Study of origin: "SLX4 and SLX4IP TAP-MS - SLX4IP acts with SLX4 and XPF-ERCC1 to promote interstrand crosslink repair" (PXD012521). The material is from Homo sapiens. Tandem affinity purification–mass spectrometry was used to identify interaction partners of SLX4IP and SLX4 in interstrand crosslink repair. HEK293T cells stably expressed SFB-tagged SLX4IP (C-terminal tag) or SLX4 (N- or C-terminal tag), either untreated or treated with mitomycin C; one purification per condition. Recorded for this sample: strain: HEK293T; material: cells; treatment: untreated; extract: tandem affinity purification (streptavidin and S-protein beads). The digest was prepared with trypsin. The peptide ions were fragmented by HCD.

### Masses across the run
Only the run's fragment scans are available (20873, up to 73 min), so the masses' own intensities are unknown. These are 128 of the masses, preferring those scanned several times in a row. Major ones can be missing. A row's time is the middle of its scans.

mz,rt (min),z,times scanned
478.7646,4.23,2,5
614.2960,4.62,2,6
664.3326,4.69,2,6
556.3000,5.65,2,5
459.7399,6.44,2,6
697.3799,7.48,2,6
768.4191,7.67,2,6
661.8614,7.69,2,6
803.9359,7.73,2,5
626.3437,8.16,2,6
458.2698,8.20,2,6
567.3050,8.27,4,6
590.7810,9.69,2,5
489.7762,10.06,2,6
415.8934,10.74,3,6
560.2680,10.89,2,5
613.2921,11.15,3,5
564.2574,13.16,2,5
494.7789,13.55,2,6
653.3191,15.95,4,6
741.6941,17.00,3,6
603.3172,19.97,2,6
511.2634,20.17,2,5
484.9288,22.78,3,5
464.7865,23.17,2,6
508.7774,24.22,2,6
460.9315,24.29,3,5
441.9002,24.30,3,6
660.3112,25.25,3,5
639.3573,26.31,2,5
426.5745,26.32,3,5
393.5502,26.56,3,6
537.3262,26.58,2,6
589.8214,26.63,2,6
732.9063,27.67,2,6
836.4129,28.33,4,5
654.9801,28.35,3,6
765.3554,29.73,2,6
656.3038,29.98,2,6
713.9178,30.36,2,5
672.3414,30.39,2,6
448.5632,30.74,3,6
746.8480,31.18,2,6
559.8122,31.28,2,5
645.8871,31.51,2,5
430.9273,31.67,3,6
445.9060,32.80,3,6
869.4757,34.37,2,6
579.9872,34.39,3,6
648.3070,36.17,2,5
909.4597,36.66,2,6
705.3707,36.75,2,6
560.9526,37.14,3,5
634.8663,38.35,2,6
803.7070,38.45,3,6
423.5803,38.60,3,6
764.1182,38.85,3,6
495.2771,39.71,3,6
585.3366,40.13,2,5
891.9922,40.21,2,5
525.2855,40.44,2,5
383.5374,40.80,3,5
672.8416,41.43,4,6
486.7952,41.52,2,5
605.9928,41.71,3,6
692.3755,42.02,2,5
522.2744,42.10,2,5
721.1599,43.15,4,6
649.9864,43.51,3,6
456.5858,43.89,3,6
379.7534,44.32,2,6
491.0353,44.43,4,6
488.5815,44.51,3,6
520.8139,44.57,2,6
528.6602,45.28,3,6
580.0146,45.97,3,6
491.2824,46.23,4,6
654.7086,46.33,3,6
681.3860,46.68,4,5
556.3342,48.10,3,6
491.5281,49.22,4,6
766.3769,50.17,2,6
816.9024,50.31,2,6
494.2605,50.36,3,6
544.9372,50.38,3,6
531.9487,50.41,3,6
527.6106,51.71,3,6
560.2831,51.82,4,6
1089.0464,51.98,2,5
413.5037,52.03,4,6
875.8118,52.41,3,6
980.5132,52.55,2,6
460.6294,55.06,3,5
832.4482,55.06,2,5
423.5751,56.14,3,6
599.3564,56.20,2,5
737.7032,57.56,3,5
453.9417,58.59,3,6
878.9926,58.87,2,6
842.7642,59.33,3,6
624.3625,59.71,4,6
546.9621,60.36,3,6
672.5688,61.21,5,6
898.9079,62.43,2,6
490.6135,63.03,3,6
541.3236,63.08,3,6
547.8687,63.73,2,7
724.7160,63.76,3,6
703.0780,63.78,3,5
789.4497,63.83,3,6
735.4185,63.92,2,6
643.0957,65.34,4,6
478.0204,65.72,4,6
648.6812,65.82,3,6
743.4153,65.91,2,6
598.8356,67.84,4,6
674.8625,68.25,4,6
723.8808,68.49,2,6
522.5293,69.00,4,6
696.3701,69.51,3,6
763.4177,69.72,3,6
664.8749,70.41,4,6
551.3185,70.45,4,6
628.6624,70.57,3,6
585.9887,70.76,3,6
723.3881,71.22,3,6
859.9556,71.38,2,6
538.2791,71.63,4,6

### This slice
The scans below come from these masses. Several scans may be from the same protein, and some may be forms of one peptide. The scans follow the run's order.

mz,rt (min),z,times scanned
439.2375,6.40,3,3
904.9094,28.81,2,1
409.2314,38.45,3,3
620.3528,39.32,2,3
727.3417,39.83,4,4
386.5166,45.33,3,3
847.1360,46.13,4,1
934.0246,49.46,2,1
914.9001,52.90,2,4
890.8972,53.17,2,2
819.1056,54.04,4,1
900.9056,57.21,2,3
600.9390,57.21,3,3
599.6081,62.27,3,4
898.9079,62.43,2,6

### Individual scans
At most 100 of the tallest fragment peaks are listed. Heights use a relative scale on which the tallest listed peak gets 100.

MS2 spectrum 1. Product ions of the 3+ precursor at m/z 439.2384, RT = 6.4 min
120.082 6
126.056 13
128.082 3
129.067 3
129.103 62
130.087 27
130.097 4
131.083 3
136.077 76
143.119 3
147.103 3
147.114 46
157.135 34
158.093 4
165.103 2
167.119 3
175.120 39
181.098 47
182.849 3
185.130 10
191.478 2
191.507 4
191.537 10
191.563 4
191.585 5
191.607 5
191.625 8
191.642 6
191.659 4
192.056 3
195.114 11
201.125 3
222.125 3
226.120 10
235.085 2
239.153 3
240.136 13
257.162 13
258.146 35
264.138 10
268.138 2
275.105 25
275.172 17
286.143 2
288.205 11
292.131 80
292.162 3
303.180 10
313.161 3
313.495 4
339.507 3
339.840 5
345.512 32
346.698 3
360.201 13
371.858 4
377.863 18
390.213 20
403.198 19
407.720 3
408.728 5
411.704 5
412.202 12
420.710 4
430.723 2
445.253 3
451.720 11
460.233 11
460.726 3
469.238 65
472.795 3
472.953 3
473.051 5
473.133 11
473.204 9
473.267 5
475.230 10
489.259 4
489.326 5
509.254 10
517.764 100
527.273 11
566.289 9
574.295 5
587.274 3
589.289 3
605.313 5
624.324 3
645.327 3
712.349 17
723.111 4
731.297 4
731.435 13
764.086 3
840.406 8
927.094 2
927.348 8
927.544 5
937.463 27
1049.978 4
Possible sequences:
* ALPPPQGQHSGAR	0.99
Peak labels:
157.14	a2
158.09	y1-NH3
167.12	b2-H2O
175.12	y1
185.13	b2
264.14	y5++
303.18	y3
345.51	y10+++
377.86	y11+++
390.21	y4
411.70	y8-H2O++
412.20	y8-NH3++
420.71	y8++
460.23	y9-H2O++
460.73	y9-NH3++
469.24	y9++
509.25	y5-H2O
517.76	y10++
527.27	y5
566.29	y11++
605.31	internal-PPPQGQ
712.35	y7
840.41	y8
937.46	y9

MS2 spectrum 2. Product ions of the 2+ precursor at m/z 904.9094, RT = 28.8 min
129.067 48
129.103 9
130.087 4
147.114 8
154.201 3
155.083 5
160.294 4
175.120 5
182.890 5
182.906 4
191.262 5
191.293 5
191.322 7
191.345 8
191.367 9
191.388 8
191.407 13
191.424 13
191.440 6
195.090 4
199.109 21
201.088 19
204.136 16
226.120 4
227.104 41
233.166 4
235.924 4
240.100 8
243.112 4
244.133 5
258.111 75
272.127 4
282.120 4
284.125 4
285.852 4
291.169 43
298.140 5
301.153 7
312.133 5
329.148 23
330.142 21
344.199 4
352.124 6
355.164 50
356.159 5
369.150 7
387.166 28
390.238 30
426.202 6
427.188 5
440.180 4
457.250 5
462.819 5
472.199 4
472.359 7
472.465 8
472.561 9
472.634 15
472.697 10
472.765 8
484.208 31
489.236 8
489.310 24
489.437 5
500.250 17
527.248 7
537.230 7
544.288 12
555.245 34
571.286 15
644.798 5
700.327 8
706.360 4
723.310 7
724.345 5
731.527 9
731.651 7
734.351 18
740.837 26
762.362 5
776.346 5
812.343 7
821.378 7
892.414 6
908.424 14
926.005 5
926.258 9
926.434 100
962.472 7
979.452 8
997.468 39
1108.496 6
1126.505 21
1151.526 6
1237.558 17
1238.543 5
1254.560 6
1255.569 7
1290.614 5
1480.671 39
Possible sequences:
* GAEAPEQEAPEEALGHSS	0.99
Peak labels:
129.07	b2
195.09	internal-GH
199.11	internal-PE-CO
201.09	internal-AE
227.10	internal-PE
240.10	b3-H2O
258.11	b3
272.13	internal-AEA
282.12	internal-GHS
298.14	internal-EAP
301.15	a4
312.13	y3-H2O
329.15	b4
330.14	y3
355.16	internal-PEQ
369.15	y4-H2O
387.17	y4
426.20	b5
427.19	internal-EAPE
484.21	internal-PEQE
500.25	y5
527.25	a6
537.23	b6-H2O
555.25	b6
571.29	y6
700.33	y7
740.84	y14++
776.35	y15++
812.34	b8
908.42	y9-H2O
926.43	y9
979.45	y10-H2O
997.47	y10
1108.50	y11-H2O
1126.51	y11
1237.56	y12-NH3
1238.54	b12
1254.56	y12
1255.57	y12 isotope
1480.67	y14

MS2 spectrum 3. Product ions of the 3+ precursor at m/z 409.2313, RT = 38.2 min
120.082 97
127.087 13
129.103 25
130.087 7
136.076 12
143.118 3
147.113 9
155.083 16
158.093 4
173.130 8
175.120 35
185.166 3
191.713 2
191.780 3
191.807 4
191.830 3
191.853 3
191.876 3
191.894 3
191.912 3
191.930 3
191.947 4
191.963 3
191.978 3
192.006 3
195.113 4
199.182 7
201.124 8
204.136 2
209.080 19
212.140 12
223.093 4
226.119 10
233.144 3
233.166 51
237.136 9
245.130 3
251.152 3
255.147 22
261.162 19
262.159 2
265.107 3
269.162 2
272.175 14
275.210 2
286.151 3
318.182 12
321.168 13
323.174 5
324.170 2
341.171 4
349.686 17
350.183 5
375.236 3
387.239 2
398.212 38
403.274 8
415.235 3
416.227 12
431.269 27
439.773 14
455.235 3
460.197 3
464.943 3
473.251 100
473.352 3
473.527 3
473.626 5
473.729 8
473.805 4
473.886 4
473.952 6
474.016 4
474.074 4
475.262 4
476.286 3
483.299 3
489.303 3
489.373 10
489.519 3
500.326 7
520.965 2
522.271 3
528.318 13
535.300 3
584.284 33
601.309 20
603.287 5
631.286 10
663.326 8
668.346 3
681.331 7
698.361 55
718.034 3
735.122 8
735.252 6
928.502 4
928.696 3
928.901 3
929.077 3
Possible sequences:
* FLLGPPQGGSPR	0.98
Peak labels:
120.08	immonium F
127.09	internal-GP-CO
155.08	internal-GP
158.09	y1-NH3
175.12	y1
195.11	internal-PP
226.12	internal-PQ
233.17	a2
255.15	y2-NH3
261.16	b2
272.18	y2
323.17	internal-PPQ
341.17	y7-NH3++
349.69	y7++
398.21	y8++
403.27	a4
416.23	y4
431.27	b4
455.24	y5-H2O
473.25	y5
500.33	a5
528.32	b5
584.28	y6-NH3
601.31	y6
681.33	y7-NH3
698.36	y7

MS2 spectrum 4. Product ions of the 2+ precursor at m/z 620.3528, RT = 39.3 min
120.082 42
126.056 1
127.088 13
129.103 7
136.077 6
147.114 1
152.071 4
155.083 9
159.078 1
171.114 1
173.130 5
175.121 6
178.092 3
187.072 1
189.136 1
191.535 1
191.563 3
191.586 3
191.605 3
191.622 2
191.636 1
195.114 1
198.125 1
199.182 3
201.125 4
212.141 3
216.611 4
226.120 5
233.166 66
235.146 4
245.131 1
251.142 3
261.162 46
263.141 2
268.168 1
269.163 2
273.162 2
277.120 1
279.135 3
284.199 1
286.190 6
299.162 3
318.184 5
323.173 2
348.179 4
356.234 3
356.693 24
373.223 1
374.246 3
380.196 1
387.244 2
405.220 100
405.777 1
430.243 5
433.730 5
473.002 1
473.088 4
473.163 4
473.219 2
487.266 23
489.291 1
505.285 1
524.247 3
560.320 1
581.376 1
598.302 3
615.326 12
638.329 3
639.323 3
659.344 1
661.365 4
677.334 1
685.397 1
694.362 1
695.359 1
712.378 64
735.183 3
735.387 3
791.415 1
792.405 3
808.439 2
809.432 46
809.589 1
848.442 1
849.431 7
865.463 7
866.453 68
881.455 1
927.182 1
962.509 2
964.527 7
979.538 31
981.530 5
Compared with scan 3, this peptide measures about 14.02 Da heavier. The peaks in common include scan 3's b2. Moved by the same mass: that scan's y1 to 189.14, y2 to 286.19, y4 to 430.24, y5 to 487.27, y6 to 615.33.
Possible sequences:
* FLLGPPQGGSPR[Methyl]	0.85
* none of these	0.15
Peak labels:
120.08	immonium F
127.09	internal-GP-CO
155.08	internal-GP
171.11	internal-LG
189.14	y1
195.11	internal-PP
198.13	internal-PQ-CO
226.12	internal-PQ
233.17	a2
261.16	b2
268.17	internal-LGP
269.16	y2-NH3
284.20	internal-LLG
286.19	y2
299.16	y6-H2O++
323.17	internal-PPQ
348.18	y7-NH3++
356.23	b3-H2O
356.69	y7++
373.22	y3
374.25	b3
380.20	internal-GPPQ
405.22	y8++
430.24	y4
433.73	y9++
487.27	y5
524.25	internal-PPQGGS
598.30	y6-NH3
615.33	y6
694.36	y7-H2O
712.38	y7
791.42	y8-H2O
792.41	y8-NH3
809.43	y8
848.44	y9-H2O
849.43	y9-NH3
866.45	y9
962.51	y10-NH3
979.54	y10

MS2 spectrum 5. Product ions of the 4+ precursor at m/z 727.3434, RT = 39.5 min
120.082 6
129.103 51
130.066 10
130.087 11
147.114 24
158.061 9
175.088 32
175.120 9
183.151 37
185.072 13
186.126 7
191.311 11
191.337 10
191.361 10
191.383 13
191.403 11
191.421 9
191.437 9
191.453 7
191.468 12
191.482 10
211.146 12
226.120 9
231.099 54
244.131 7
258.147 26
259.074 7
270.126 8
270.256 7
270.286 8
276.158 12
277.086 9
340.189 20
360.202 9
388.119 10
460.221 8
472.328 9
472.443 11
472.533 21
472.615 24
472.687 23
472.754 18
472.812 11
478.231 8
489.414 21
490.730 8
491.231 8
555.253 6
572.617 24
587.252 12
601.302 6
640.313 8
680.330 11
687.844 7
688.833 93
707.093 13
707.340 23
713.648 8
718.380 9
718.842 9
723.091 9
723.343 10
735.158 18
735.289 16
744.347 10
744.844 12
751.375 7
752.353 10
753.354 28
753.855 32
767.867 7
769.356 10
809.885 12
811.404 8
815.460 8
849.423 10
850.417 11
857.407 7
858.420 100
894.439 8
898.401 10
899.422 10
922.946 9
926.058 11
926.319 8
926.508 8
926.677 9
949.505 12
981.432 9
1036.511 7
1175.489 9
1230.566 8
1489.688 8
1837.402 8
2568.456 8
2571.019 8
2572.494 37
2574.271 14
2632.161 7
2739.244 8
Possible sequences:
* QWDKVEEM[Oxidation]EPLEPGRDEAATTW[Oxidation]EK	0.40
* none of these	0.60
Peak labels:
129.10	y1-H2O
130.09	y1-NH3
147.11	y1
226.12	internal-AAT-H2O
244.13	internal-AAT
258.15	y2-H2O
276.16	y2
340.19	internal-EPL
460.22	y3-H2O
478.23	y3
555.25	internal-PGRDE
572.62	y15+++
587.25	b9-H2O++
640.31	b5-NH3
680.33	y5
688.83	y12++
723.09	prec-NH3++++
723.34	prec-NH3++++ isotope
744.35	y13-H2O++
744.84	y13-NH3++
751.38	y6
753.35	y13++
753.86	y13++ isotope
769.36	b6-NH3
809.89	y14++
849.42	y15-H2O++
858.42	y15++
898.40	b7-NH3
922.95	y16++
1230.57	y21-NH3++

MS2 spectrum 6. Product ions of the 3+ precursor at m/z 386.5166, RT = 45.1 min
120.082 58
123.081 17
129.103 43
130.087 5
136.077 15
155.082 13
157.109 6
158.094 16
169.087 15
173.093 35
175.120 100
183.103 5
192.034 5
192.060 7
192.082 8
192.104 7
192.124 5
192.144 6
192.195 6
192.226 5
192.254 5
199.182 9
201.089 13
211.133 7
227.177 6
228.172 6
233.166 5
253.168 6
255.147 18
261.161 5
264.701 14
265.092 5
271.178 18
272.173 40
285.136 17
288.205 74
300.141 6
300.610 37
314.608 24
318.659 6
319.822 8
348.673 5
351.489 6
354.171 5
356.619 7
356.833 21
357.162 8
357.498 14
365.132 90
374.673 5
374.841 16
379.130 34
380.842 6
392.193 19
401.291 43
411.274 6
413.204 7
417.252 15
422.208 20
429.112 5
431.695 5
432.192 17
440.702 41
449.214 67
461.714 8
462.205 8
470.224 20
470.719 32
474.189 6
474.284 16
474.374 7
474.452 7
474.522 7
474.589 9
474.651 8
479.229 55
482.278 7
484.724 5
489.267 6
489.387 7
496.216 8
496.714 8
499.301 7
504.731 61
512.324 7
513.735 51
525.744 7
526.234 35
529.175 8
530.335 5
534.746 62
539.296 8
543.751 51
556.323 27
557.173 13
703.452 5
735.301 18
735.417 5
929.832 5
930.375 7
Possible sequences:
* AENFQELLR and a calcium ion in place of two protons (+37.947 Da), position not fixed by the fragments	0.90
Peak labels:
120.08	immonium F
157.11	y1-H2O
158.09	y1-NH3
173.09	a2
175.12	y1
201.09	b2
271.18	y2-NH3
288.21	y2
319.82	y7+++
348.67	y5++
380.84	prec-NH3+++
401.29	y3
413.20	y6-H2O++
422.21	y6++
462.21	b4
470.22	y7-H2O++
470.72	y7-NH3++
479.23	y7++
534.75	y8-H2O++
543.75	y8++
557.17	internal-NFQE[Cation:Ca]

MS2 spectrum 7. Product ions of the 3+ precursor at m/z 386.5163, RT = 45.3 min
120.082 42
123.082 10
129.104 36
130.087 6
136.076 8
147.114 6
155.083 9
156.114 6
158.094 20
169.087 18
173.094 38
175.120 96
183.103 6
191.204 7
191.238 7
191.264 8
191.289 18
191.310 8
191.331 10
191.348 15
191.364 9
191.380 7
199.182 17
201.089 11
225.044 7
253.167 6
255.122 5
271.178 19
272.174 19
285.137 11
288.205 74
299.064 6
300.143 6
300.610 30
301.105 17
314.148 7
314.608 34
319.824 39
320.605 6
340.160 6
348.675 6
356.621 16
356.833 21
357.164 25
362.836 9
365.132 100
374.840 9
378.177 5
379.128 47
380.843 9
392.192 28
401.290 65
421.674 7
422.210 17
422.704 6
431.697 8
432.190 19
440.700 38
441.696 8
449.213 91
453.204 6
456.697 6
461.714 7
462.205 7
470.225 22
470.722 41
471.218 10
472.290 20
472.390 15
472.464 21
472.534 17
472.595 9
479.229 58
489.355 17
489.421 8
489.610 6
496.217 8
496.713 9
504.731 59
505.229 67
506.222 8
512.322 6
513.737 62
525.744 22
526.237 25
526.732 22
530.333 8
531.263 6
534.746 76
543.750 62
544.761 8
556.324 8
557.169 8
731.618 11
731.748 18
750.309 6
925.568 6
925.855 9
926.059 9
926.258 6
The same precursor as scan 6 and at about the same time. Recurring here: that scan's y1, y2, y3, y5++, y6++, y7++, y7+++ and y8++.
Possible sequences:
* AENFQELLR and a calcium ion in place of two protons (+37.947 Da), position not fixed by the fragments	0.90
Peak labels:
120.08	immonium F
158.09	y1-NH3
173.09	a2
175.12	y1
201.09	b2
271.18	y2-NH3
288.21	y2
319.82	y7+++
340.16	y5-NH3++
348.68	y5++
362.84	y8+++
380.84	prec-NH3+++
401.29	y3
422.21	y6++
462.21	b4
470.23	y7-H2O++
470.72	y7-NH3++
479.23	y7++
534.75	y8-H2O++
543.75	y8++
557.17	internal-NFQE[Cation:Ca]

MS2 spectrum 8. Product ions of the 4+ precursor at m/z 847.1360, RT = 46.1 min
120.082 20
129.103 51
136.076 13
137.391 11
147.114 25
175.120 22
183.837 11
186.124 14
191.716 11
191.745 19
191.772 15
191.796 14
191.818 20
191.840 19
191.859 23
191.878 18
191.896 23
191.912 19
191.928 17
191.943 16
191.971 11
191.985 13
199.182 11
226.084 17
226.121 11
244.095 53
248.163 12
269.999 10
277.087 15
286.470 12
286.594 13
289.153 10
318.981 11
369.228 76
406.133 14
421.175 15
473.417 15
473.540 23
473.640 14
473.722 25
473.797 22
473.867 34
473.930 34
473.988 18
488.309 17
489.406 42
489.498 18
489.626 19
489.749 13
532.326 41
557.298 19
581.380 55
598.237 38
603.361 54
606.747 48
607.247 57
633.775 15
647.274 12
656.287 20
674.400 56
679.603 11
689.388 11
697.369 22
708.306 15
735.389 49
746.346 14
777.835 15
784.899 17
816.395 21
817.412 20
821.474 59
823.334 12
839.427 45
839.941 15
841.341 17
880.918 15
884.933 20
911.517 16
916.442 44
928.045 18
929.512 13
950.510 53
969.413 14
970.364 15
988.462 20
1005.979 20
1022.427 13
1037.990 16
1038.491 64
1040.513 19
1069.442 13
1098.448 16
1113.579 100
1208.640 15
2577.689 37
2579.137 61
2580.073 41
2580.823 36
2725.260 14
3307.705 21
Possible sequences:
* SKDHEEDQENVNEAEM[Oxidation]EEIYEFAATQRK	0.99
Peak labels:
120.08	immonium F
129.10	y1-H2O
136.08	immonium Y
147.11	y1
406.13	internal-EM[Oxidation]E
421.18	b7++
532.33	y4
557.30	y9++
598.24	b10-NH3++
603.36	y5
606.75	b10++
607.25	b10++ isotope
647.27	b11-H2O++
656.29	b11++
674.40	y6
708.31	b6-H2O
777.84	b13++
816.40	y13++
821.47	y7
823.33	b7-H2O
841.34	b7
880.92	y14++
916.44	y15++
950.51	y8
969.41	b8
1005.98	y17-CH4SO++
1037.99	y17++
1098.45	b9
1113.58	y9
1208.64	y10-H2O
2725.26	y23-CH4SO

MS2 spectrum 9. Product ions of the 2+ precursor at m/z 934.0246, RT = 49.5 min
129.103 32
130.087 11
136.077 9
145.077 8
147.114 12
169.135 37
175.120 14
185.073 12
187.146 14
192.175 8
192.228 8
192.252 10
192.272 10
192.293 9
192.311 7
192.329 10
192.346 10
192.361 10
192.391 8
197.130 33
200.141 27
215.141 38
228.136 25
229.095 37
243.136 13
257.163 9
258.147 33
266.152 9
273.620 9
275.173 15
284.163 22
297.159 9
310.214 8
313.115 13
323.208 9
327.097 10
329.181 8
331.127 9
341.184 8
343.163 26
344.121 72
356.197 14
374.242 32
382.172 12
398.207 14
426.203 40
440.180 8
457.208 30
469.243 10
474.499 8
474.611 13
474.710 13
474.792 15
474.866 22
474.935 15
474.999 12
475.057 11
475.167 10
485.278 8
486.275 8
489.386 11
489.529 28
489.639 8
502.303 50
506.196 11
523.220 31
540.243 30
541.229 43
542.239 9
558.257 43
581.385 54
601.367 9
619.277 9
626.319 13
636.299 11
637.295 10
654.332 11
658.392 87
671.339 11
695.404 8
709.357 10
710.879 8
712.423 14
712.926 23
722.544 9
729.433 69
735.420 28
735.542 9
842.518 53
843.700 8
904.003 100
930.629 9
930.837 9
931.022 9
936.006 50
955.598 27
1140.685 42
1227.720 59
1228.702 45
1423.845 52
Possible sequences:
* LEGGSPVSGQLLAGVQVQK	0.99
Peak labels:
129.10	y1-H2O
130.09	y1-NH3
147.11	y1
215.14	a2
228.14	internal-AGV
243.14	b2
257.16	y2-H2O
258.15	y2-NH3
266.15	internal-SPV-H2O
275.17	y2
284.16	internal-SPV
331.13	internal-EGGS
341.18	internal-GSPV
356.20	internal-QVQ
374.24	y3
426.20	b5-H2O
469.24	internal-PVSGQ
485.28	y4-NH3
502.30	y4
601.37	y5
658.39	y6
709.36	b8-H2O
712.42	y14++
712.93	y14++ isotope
729.43	y7
842.52	y8
955.60	y9
1140.69	y11
1227.72	y12
1423.85	y14

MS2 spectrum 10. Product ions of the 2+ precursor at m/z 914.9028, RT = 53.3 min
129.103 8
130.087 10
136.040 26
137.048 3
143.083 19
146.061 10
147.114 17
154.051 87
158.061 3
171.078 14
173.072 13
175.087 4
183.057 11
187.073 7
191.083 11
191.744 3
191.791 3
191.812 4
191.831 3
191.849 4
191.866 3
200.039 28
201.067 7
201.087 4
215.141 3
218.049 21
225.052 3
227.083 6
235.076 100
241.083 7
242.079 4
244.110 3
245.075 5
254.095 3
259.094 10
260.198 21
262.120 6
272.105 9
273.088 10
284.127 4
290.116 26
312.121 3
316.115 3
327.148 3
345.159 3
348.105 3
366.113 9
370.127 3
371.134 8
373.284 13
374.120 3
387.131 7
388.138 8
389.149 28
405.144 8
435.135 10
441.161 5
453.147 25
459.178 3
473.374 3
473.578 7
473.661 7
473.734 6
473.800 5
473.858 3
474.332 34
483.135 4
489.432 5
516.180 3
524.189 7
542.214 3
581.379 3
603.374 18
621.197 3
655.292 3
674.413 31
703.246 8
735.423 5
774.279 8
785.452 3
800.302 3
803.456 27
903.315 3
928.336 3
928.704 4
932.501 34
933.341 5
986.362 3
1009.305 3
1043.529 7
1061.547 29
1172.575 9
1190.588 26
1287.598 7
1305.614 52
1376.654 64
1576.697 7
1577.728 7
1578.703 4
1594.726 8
Possible sequences:
* SM[Oxidation]W[Dioxidation]ADEEEEAETLLK	0.90
Peak labels:
129.10	y1-H2O
130.09	y1-NH3
147.11	y1
171.08	b2-CH4SO
187.07	internal-AD
201.09	internal-EA
215.14	internal-TL
235.08	b2
241.08	internal-EE-H2O
259.09	internal-EE
260.20	y2
262.12	internal-W[Dioxidation]A-CO
290.12	internal-W[Dioxidation]A
316.12	internal-ADE
366.11	internal-M[Oxidation]W[Dioxidation]
370.13	internal-EEE-H2O
373.28	y3
374.12	internal-DEE
388.14	internal-EEE
389.15	b3-CH4SO
405.14	internal-W[Dioxidation]AD
435.14	b3-H2O
453.15	b3
459.18	internal-EEEA
474.33	y4
524.19	b4
603.37	y5
621.20	b5-H2O
674.41	y6
785.45	y7-H2O
803.46	y7
932.50	y8
1043.53	y9-H2O
1061.55	y9
1172.58	y10-H2O
1190.59	y10
1287.60	y11-H2O
1305.61	y11
1376.65	y12
1594.73	y13

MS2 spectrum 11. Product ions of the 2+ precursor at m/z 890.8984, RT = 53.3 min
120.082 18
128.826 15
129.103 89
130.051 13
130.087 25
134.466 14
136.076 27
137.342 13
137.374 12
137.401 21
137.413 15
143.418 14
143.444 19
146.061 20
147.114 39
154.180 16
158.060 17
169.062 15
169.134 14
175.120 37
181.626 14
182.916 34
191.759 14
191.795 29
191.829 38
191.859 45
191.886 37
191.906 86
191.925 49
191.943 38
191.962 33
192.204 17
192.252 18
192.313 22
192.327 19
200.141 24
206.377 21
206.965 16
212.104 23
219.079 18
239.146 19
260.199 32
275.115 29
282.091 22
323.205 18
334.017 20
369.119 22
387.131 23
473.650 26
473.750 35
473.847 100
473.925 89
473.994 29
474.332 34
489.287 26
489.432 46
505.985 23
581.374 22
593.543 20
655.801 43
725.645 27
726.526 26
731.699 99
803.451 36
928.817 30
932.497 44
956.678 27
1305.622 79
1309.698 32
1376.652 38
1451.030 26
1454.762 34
Relative to scan 10, the neutral mass is about 48.01 Da lighter. The peaks in common include scan 10's y1, y2, y4, y7, y8, y11 and y12.
Possible sequences:
* SMWADEEEEAETLLK	0.90
Peak labels:
129.10	y1-H2O
130.09	y1-NH3
147.11	y1
219.08	b2
260.20	y2
474.33	y4
803.45	y7
932.50	y8
1305.62	y11
1376.65	y12

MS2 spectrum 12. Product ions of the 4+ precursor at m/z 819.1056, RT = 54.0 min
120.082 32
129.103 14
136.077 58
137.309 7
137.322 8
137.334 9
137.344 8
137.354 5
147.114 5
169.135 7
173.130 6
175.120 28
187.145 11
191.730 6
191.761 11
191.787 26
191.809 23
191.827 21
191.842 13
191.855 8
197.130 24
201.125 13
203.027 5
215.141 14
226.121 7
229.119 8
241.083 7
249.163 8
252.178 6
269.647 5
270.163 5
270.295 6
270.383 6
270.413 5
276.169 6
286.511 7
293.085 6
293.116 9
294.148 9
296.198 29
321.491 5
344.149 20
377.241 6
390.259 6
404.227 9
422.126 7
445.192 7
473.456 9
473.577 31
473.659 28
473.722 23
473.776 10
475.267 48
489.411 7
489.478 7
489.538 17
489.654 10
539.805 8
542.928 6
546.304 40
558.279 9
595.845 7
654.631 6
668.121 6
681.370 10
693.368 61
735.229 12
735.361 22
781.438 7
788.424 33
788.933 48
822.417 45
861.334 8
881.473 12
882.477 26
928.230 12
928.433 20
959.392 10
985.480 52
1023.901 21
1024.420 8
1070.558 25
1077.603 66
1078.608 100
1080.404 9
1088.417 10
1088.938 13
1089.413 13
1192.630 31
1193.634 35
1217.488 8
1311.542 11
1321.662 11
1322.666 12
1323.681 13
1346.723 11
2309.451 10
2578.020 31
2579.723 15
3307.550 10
Possible sequences:
* SKDHEEDQENVNEAEM[Dioxidation]EEIYEFAATQR	0.35
* none of these	0.65
Peak labels:
120.08	immonium F
136.08	immonium Y
175.12	y1
404.23	y3
422.13	internal-EM[Dioxidation]E
475.27	y4
546.30	y5
693.37	y6
822.42	y7
985.48	y8
1023.90	b17++
1088.42	b18++
1217.49	b20-H2O++
1311.54	b11

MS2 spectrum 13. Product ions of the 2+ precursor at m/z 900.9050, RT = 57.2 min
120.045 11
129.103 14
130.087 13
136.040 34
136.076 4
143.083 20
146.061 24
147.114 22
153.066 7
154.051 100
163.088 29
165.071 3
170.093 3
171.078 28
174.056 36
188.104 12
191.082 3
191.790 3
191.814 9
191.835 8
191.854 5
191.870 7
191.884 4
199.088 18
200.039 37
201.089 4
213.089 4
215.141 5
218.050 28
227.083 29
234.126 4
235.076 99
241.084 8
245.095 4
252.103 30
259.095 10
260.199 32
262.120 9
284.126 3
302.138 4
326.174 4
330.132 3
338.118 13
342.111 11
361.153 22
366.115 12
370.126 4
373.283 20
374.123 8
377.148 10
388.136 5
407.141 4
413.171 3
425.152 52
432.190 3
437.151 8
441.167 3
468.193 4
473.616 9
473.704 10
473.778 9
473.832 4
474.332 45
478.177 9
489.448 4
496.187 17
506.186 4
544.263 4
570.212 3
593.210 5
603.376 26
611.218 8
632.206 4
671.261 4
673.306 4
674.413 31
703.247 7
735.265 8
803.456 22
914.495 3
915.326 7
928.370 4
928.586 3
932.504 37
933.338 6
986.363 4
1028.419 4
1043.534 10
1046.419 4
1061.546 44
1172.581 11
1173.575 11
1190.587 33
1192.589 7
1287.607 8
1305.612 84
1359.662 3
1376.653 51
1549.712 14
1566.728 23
Compared with scan 11, the neutral mass is about 20.01 Da heavier. Recurring here: that scan's y1, y2, y4, y7, y8, y11 and y12.
Possible sequences:
* SM[Oxidation]W[Trp->Kynurenin]ADEEEEAETLLK	0.90
Peak labels:
129.10	y1-H2O
130.09	y1-NH3
147.11	y1
171.08	b2-CH4SO
201.09	internal-EA
215.14	internal-TL
234.13	internal-W[Trp->Kynurenin]A-CO
235.08	b2
241.08	internal-EE-H2O
259.10	internal-EE
260.20	y2
262.12	internal-W[Trp->Kynurenin]A
284.13	internal-AET-H2O
302.14	internal-AET
330.13	internal-EEA
338.12	internal-M[Oxidation]W[Trp->Kynurenin]
361.15	b3-CH4SO
370.13	internal-EEE-H2O
373.28	y3
374.12	internal-DEE
377.15	internal-W[Trp->Kynurenin]AD
388.14	internal-EEE
407.14	b3-H2O
425.15	b3
432.19	b4-CH4SO
468.19	a4
474.33	y4
478.18	b4-H2O
496.19	b4
593.21	b5-H2O
603.38	y5
611.22	b5
674.41	y6
803.46	y7
914.50	y8-H2O
932.50	y8
1043.53	y9-H2O
1061.55	y9
1172.58	y10-H2O
1173.58	y10-H2O isotope
1190.59	y10
1287.61	y11-H2O
1305.61	y11
1376.65	y12
1549.71	y13-NH3
1566.73	y13

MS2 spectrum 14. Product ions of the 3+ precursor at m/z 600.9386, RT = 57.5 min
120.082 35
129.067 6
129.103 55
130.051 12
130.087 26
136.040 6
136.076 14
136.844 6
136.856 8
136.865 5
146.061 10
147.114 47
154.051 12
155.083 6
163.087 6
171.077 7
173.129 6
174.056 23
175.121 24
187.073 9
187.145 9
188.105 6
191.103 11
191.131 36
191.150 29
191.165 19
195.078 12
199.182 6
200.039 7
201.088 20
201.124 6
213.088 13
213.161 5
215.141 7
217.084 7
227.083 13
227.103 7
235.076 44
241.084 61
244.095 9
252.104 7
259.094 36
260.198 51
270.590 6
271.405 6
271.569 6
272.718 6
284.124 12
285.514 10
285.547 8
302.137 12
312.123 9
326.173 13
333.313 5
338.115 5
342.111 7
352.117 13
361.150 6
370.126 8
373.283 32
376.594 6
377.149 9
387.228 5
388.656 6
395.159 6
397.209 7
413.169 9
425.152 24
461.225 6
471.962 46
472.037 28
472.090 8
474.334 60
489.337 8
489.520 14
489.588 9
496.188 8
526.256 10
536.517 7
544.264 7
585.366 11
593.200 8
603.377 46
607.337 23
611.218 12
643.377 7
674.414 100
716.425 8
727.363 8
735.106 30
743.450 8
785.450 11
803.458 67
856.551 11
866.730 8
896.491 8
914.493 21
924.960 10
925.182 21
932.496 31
Same neutral mass as scan 13, in a different charge state and at about the same time. Recurring here: that scan's y1, y2, y3, y4, y5, y6, y7 and y8.
Possible sequences:
* SM[Oxidation]W[Trp->Kynurenin]ADEEEEAETLLK	0.90
Peak labels:
129.10	y1-H2O
130.09	y1-NH3
147.11	y1
171.08	b2-CH4SO
187.15	y3++
235.08	b2
260.20	y2
284.12	internal-AET-H2O
302.14	internal-AET
373.28	y3
377.15	internal-W[Trp->Kynurenin]AD
425.15	b3
474.33	y4
496.19	b4
585.37	y5-H2O
593.20	b5-H2O
603.38	y5
611.22	b5
674.41	y6
785.45	y7-H2O
803.46	y7
914.49	y8-H2O
932.50	y8

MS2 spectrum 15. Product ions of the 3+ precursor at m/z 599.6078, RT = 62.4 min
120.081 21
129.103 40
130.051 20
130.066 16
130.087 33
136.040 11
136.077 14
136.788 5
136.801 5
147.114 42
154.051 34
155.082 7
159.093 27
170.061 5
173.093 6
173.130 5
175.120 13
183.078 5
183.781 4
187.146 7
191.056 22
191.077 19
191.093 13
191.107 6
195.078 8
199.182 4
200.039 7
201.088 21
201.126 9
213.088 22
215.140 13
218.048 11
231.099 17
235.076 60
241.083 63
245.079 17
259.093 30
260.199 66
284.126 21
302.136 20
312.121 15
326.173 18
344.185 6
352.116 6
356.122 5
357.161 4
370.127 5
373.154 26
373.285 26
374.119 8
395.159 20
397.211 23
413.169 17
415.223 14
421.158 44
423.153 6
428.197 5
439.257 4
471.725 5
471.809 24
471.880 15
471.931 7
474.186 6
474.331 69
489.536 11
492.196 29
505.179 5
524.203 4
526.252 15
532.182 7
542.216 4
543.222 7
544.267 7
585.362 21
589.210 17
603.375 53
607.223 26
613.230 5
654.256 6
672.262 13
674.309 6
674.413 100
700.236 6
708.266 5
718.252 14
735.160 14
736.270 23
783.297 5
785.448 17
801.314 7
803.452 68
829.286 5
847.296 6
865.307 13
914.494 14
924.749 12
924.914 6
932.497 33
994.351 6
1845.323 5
Relative to scan 14, this peptide measures about 3.99 Da lighter. Recurring here: scan 14's y2, y3, y3++, y4, y5, y6, y7 and y8. Shifted by that mass: scan 14's b3 to 421.16, b4 to 492.20, b5 to 607.22.
Possible sequences:
* SM[Oxidation]WADEEEEAETLLK	0.99
Peak labels:
129.10	y1-H2O
130.09	y1-NH3
147.11	y1
159.09	immonium W
173.09	internal-EA-CO
183.08	internal-EA-H2O
187.15	y3++
201.09	internal-EA
213.09	internal-ET-H2O
215.14	internal-TL
231.10	internal-ET
235.08	b2
241.08	internal-EE-H2O
245.08	internal-DE
259.09	internal-EE
260.20	y2
284.13	internal-AET-H2O
302.14	internal-AET
326.17	internal-ETL-H2O
344.19	internal-ETL
357.16	b3-CH4SO
373.15	internal-WAD
373.29	y3
415.22	internal-AETL
421.16	b3
428.20	b4-CH4SO
474.19	b4-H2O
474.33	y4
492.20	b4
543.22	b5-CH4SO
585.36	y5-H2O
589.21	b5-H2O
603.38	y5
607.22	b5
674.41	y6
708.27	a6
718.25	b6-H2O
736.27	b6
785.45	y7-H2O
801.31	b7-CH4SO
803.45	y7
847.30	b7-H2O
865.31	b7
914.49	y8-H2O
932.50	y8
994.35	b8

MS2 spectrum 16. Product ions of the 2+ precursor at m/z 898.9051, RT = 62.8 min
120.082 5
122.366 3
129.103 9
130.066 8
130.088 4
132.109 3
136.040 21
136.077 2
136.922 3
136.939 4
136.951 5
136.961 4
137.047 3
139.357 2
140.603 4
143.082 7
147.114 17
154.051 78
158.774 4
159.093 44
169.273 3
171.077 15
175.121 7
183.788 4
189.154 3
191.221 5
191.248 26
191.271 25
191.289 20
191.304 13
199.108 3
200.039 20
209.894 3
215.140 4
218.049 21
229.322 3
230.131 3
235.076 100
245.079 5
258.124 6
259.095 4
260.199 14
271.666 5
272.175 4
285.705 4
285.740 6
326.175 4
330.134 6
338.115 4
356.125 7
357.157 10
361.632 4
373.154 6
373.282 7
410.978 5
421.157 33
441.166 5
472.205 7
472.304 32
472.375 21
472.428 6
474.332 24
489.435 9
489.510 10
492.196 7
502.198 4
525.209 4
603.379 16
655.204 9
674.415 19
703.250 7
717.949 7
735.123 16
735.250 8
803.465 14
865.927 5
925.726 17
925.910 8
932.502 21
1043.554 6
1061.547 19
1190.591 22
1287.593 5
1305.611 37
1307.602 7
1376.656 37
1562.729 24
Same neutral mass as scan 15, in a different charge state and at about the same time. Recurring here: scan 15's y1, y2, y3, y4, y5, y6, y7 and y8.
Possible sequences:
* SM[Oxidation]WADEEEEAETLLK	0.99
Peak labels:
129.10	y1-H2O
130.09	y1-NH3
147.11	y1
159.09	immonium W
171.08	b2-CH4SO
215.14	internal-TL
230.13	internal-WA-CO
235.08	b2
245.08	internal-DE
258.12	internal-WA
259.10	internal-EE
260.20	y2
330.13	internal-EEA
357.16	b3-CH4SO
373.15	internal-WAD
373.28	y3
421.16	b3
474.33	y4
492.20	b4
502.20	internal-WADE
603.38	y5
674.42	y6
803.47	y7
932.50	y8
1061.55	y9
1190.59	y10
1287.59	y11-H2O
1305.61	y11
1376.66	y12
1562.73	y13

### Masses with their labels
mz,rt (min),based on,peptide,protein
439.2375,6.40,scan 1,ALPPPQGQHSGAR,SLX4
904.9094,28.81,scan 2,GAEAPEQEAPEEALGHSS,SLX4
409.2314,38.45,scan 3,FLLGPPQGGSPR,SLX4
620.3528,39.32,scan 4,FLLGPPQGGSPR[Methyl],SLX4
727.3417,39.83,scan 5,QWDKVEEM[Oxidation]EPLEPGRDEAATTW[Oxidation]EK (only a guess),"SLX4, if the peptide is right"
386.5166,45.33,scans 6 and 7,AENFQELLR with a calcium ion in place of two protons (+37.947 Da); the site is not settled,SLX4
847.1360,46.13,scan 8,SKDHEEDQENVNEAEM[Oxidation]EEIYEFAATQRK,SLX4
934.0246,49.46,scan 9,LEGGSPVSGQLLAGVQVQK,SLX4
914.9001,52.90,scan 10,SM[Oxidation]W[Dioxidation]ADEEEEAETLLK,SLX4
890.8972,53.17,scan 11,SMWADEEEEAETLLK,SLX4
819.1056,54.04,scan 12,SKDHEEDQENVNEAEM[Dioxidation]EEIYEFAATQR (only a guess),"SLX4, if the peptide is right"
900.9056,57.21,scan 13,SM[Oxidation]W[Trp->Kynurenin]ADEEEEAETLLK,SLX4
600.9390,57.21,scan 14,SM[Oxidation]W[Trp->Kynurenin]ADEEEEAETLLK,SLX4
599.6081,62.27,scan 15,SM[Oxidation]WADEEEEAETLLK,SLX4
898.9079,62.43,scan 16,SM[Oxidation]WADEEEEAETLLK,SLX4

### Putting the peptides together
- Scans 1, 2, 3, 4, 6, 7, 8, 9, 10, 11, 13, 14, 15 and 16: 7 peptides of Structure-specific endonuclease subunit SLX4 (SLX4, Q8IY92). These scans cover residues 812-863, 880-898, 927-957 and 1035-1046 of its 1834 residues. Scans 5 and 12 may belong here too.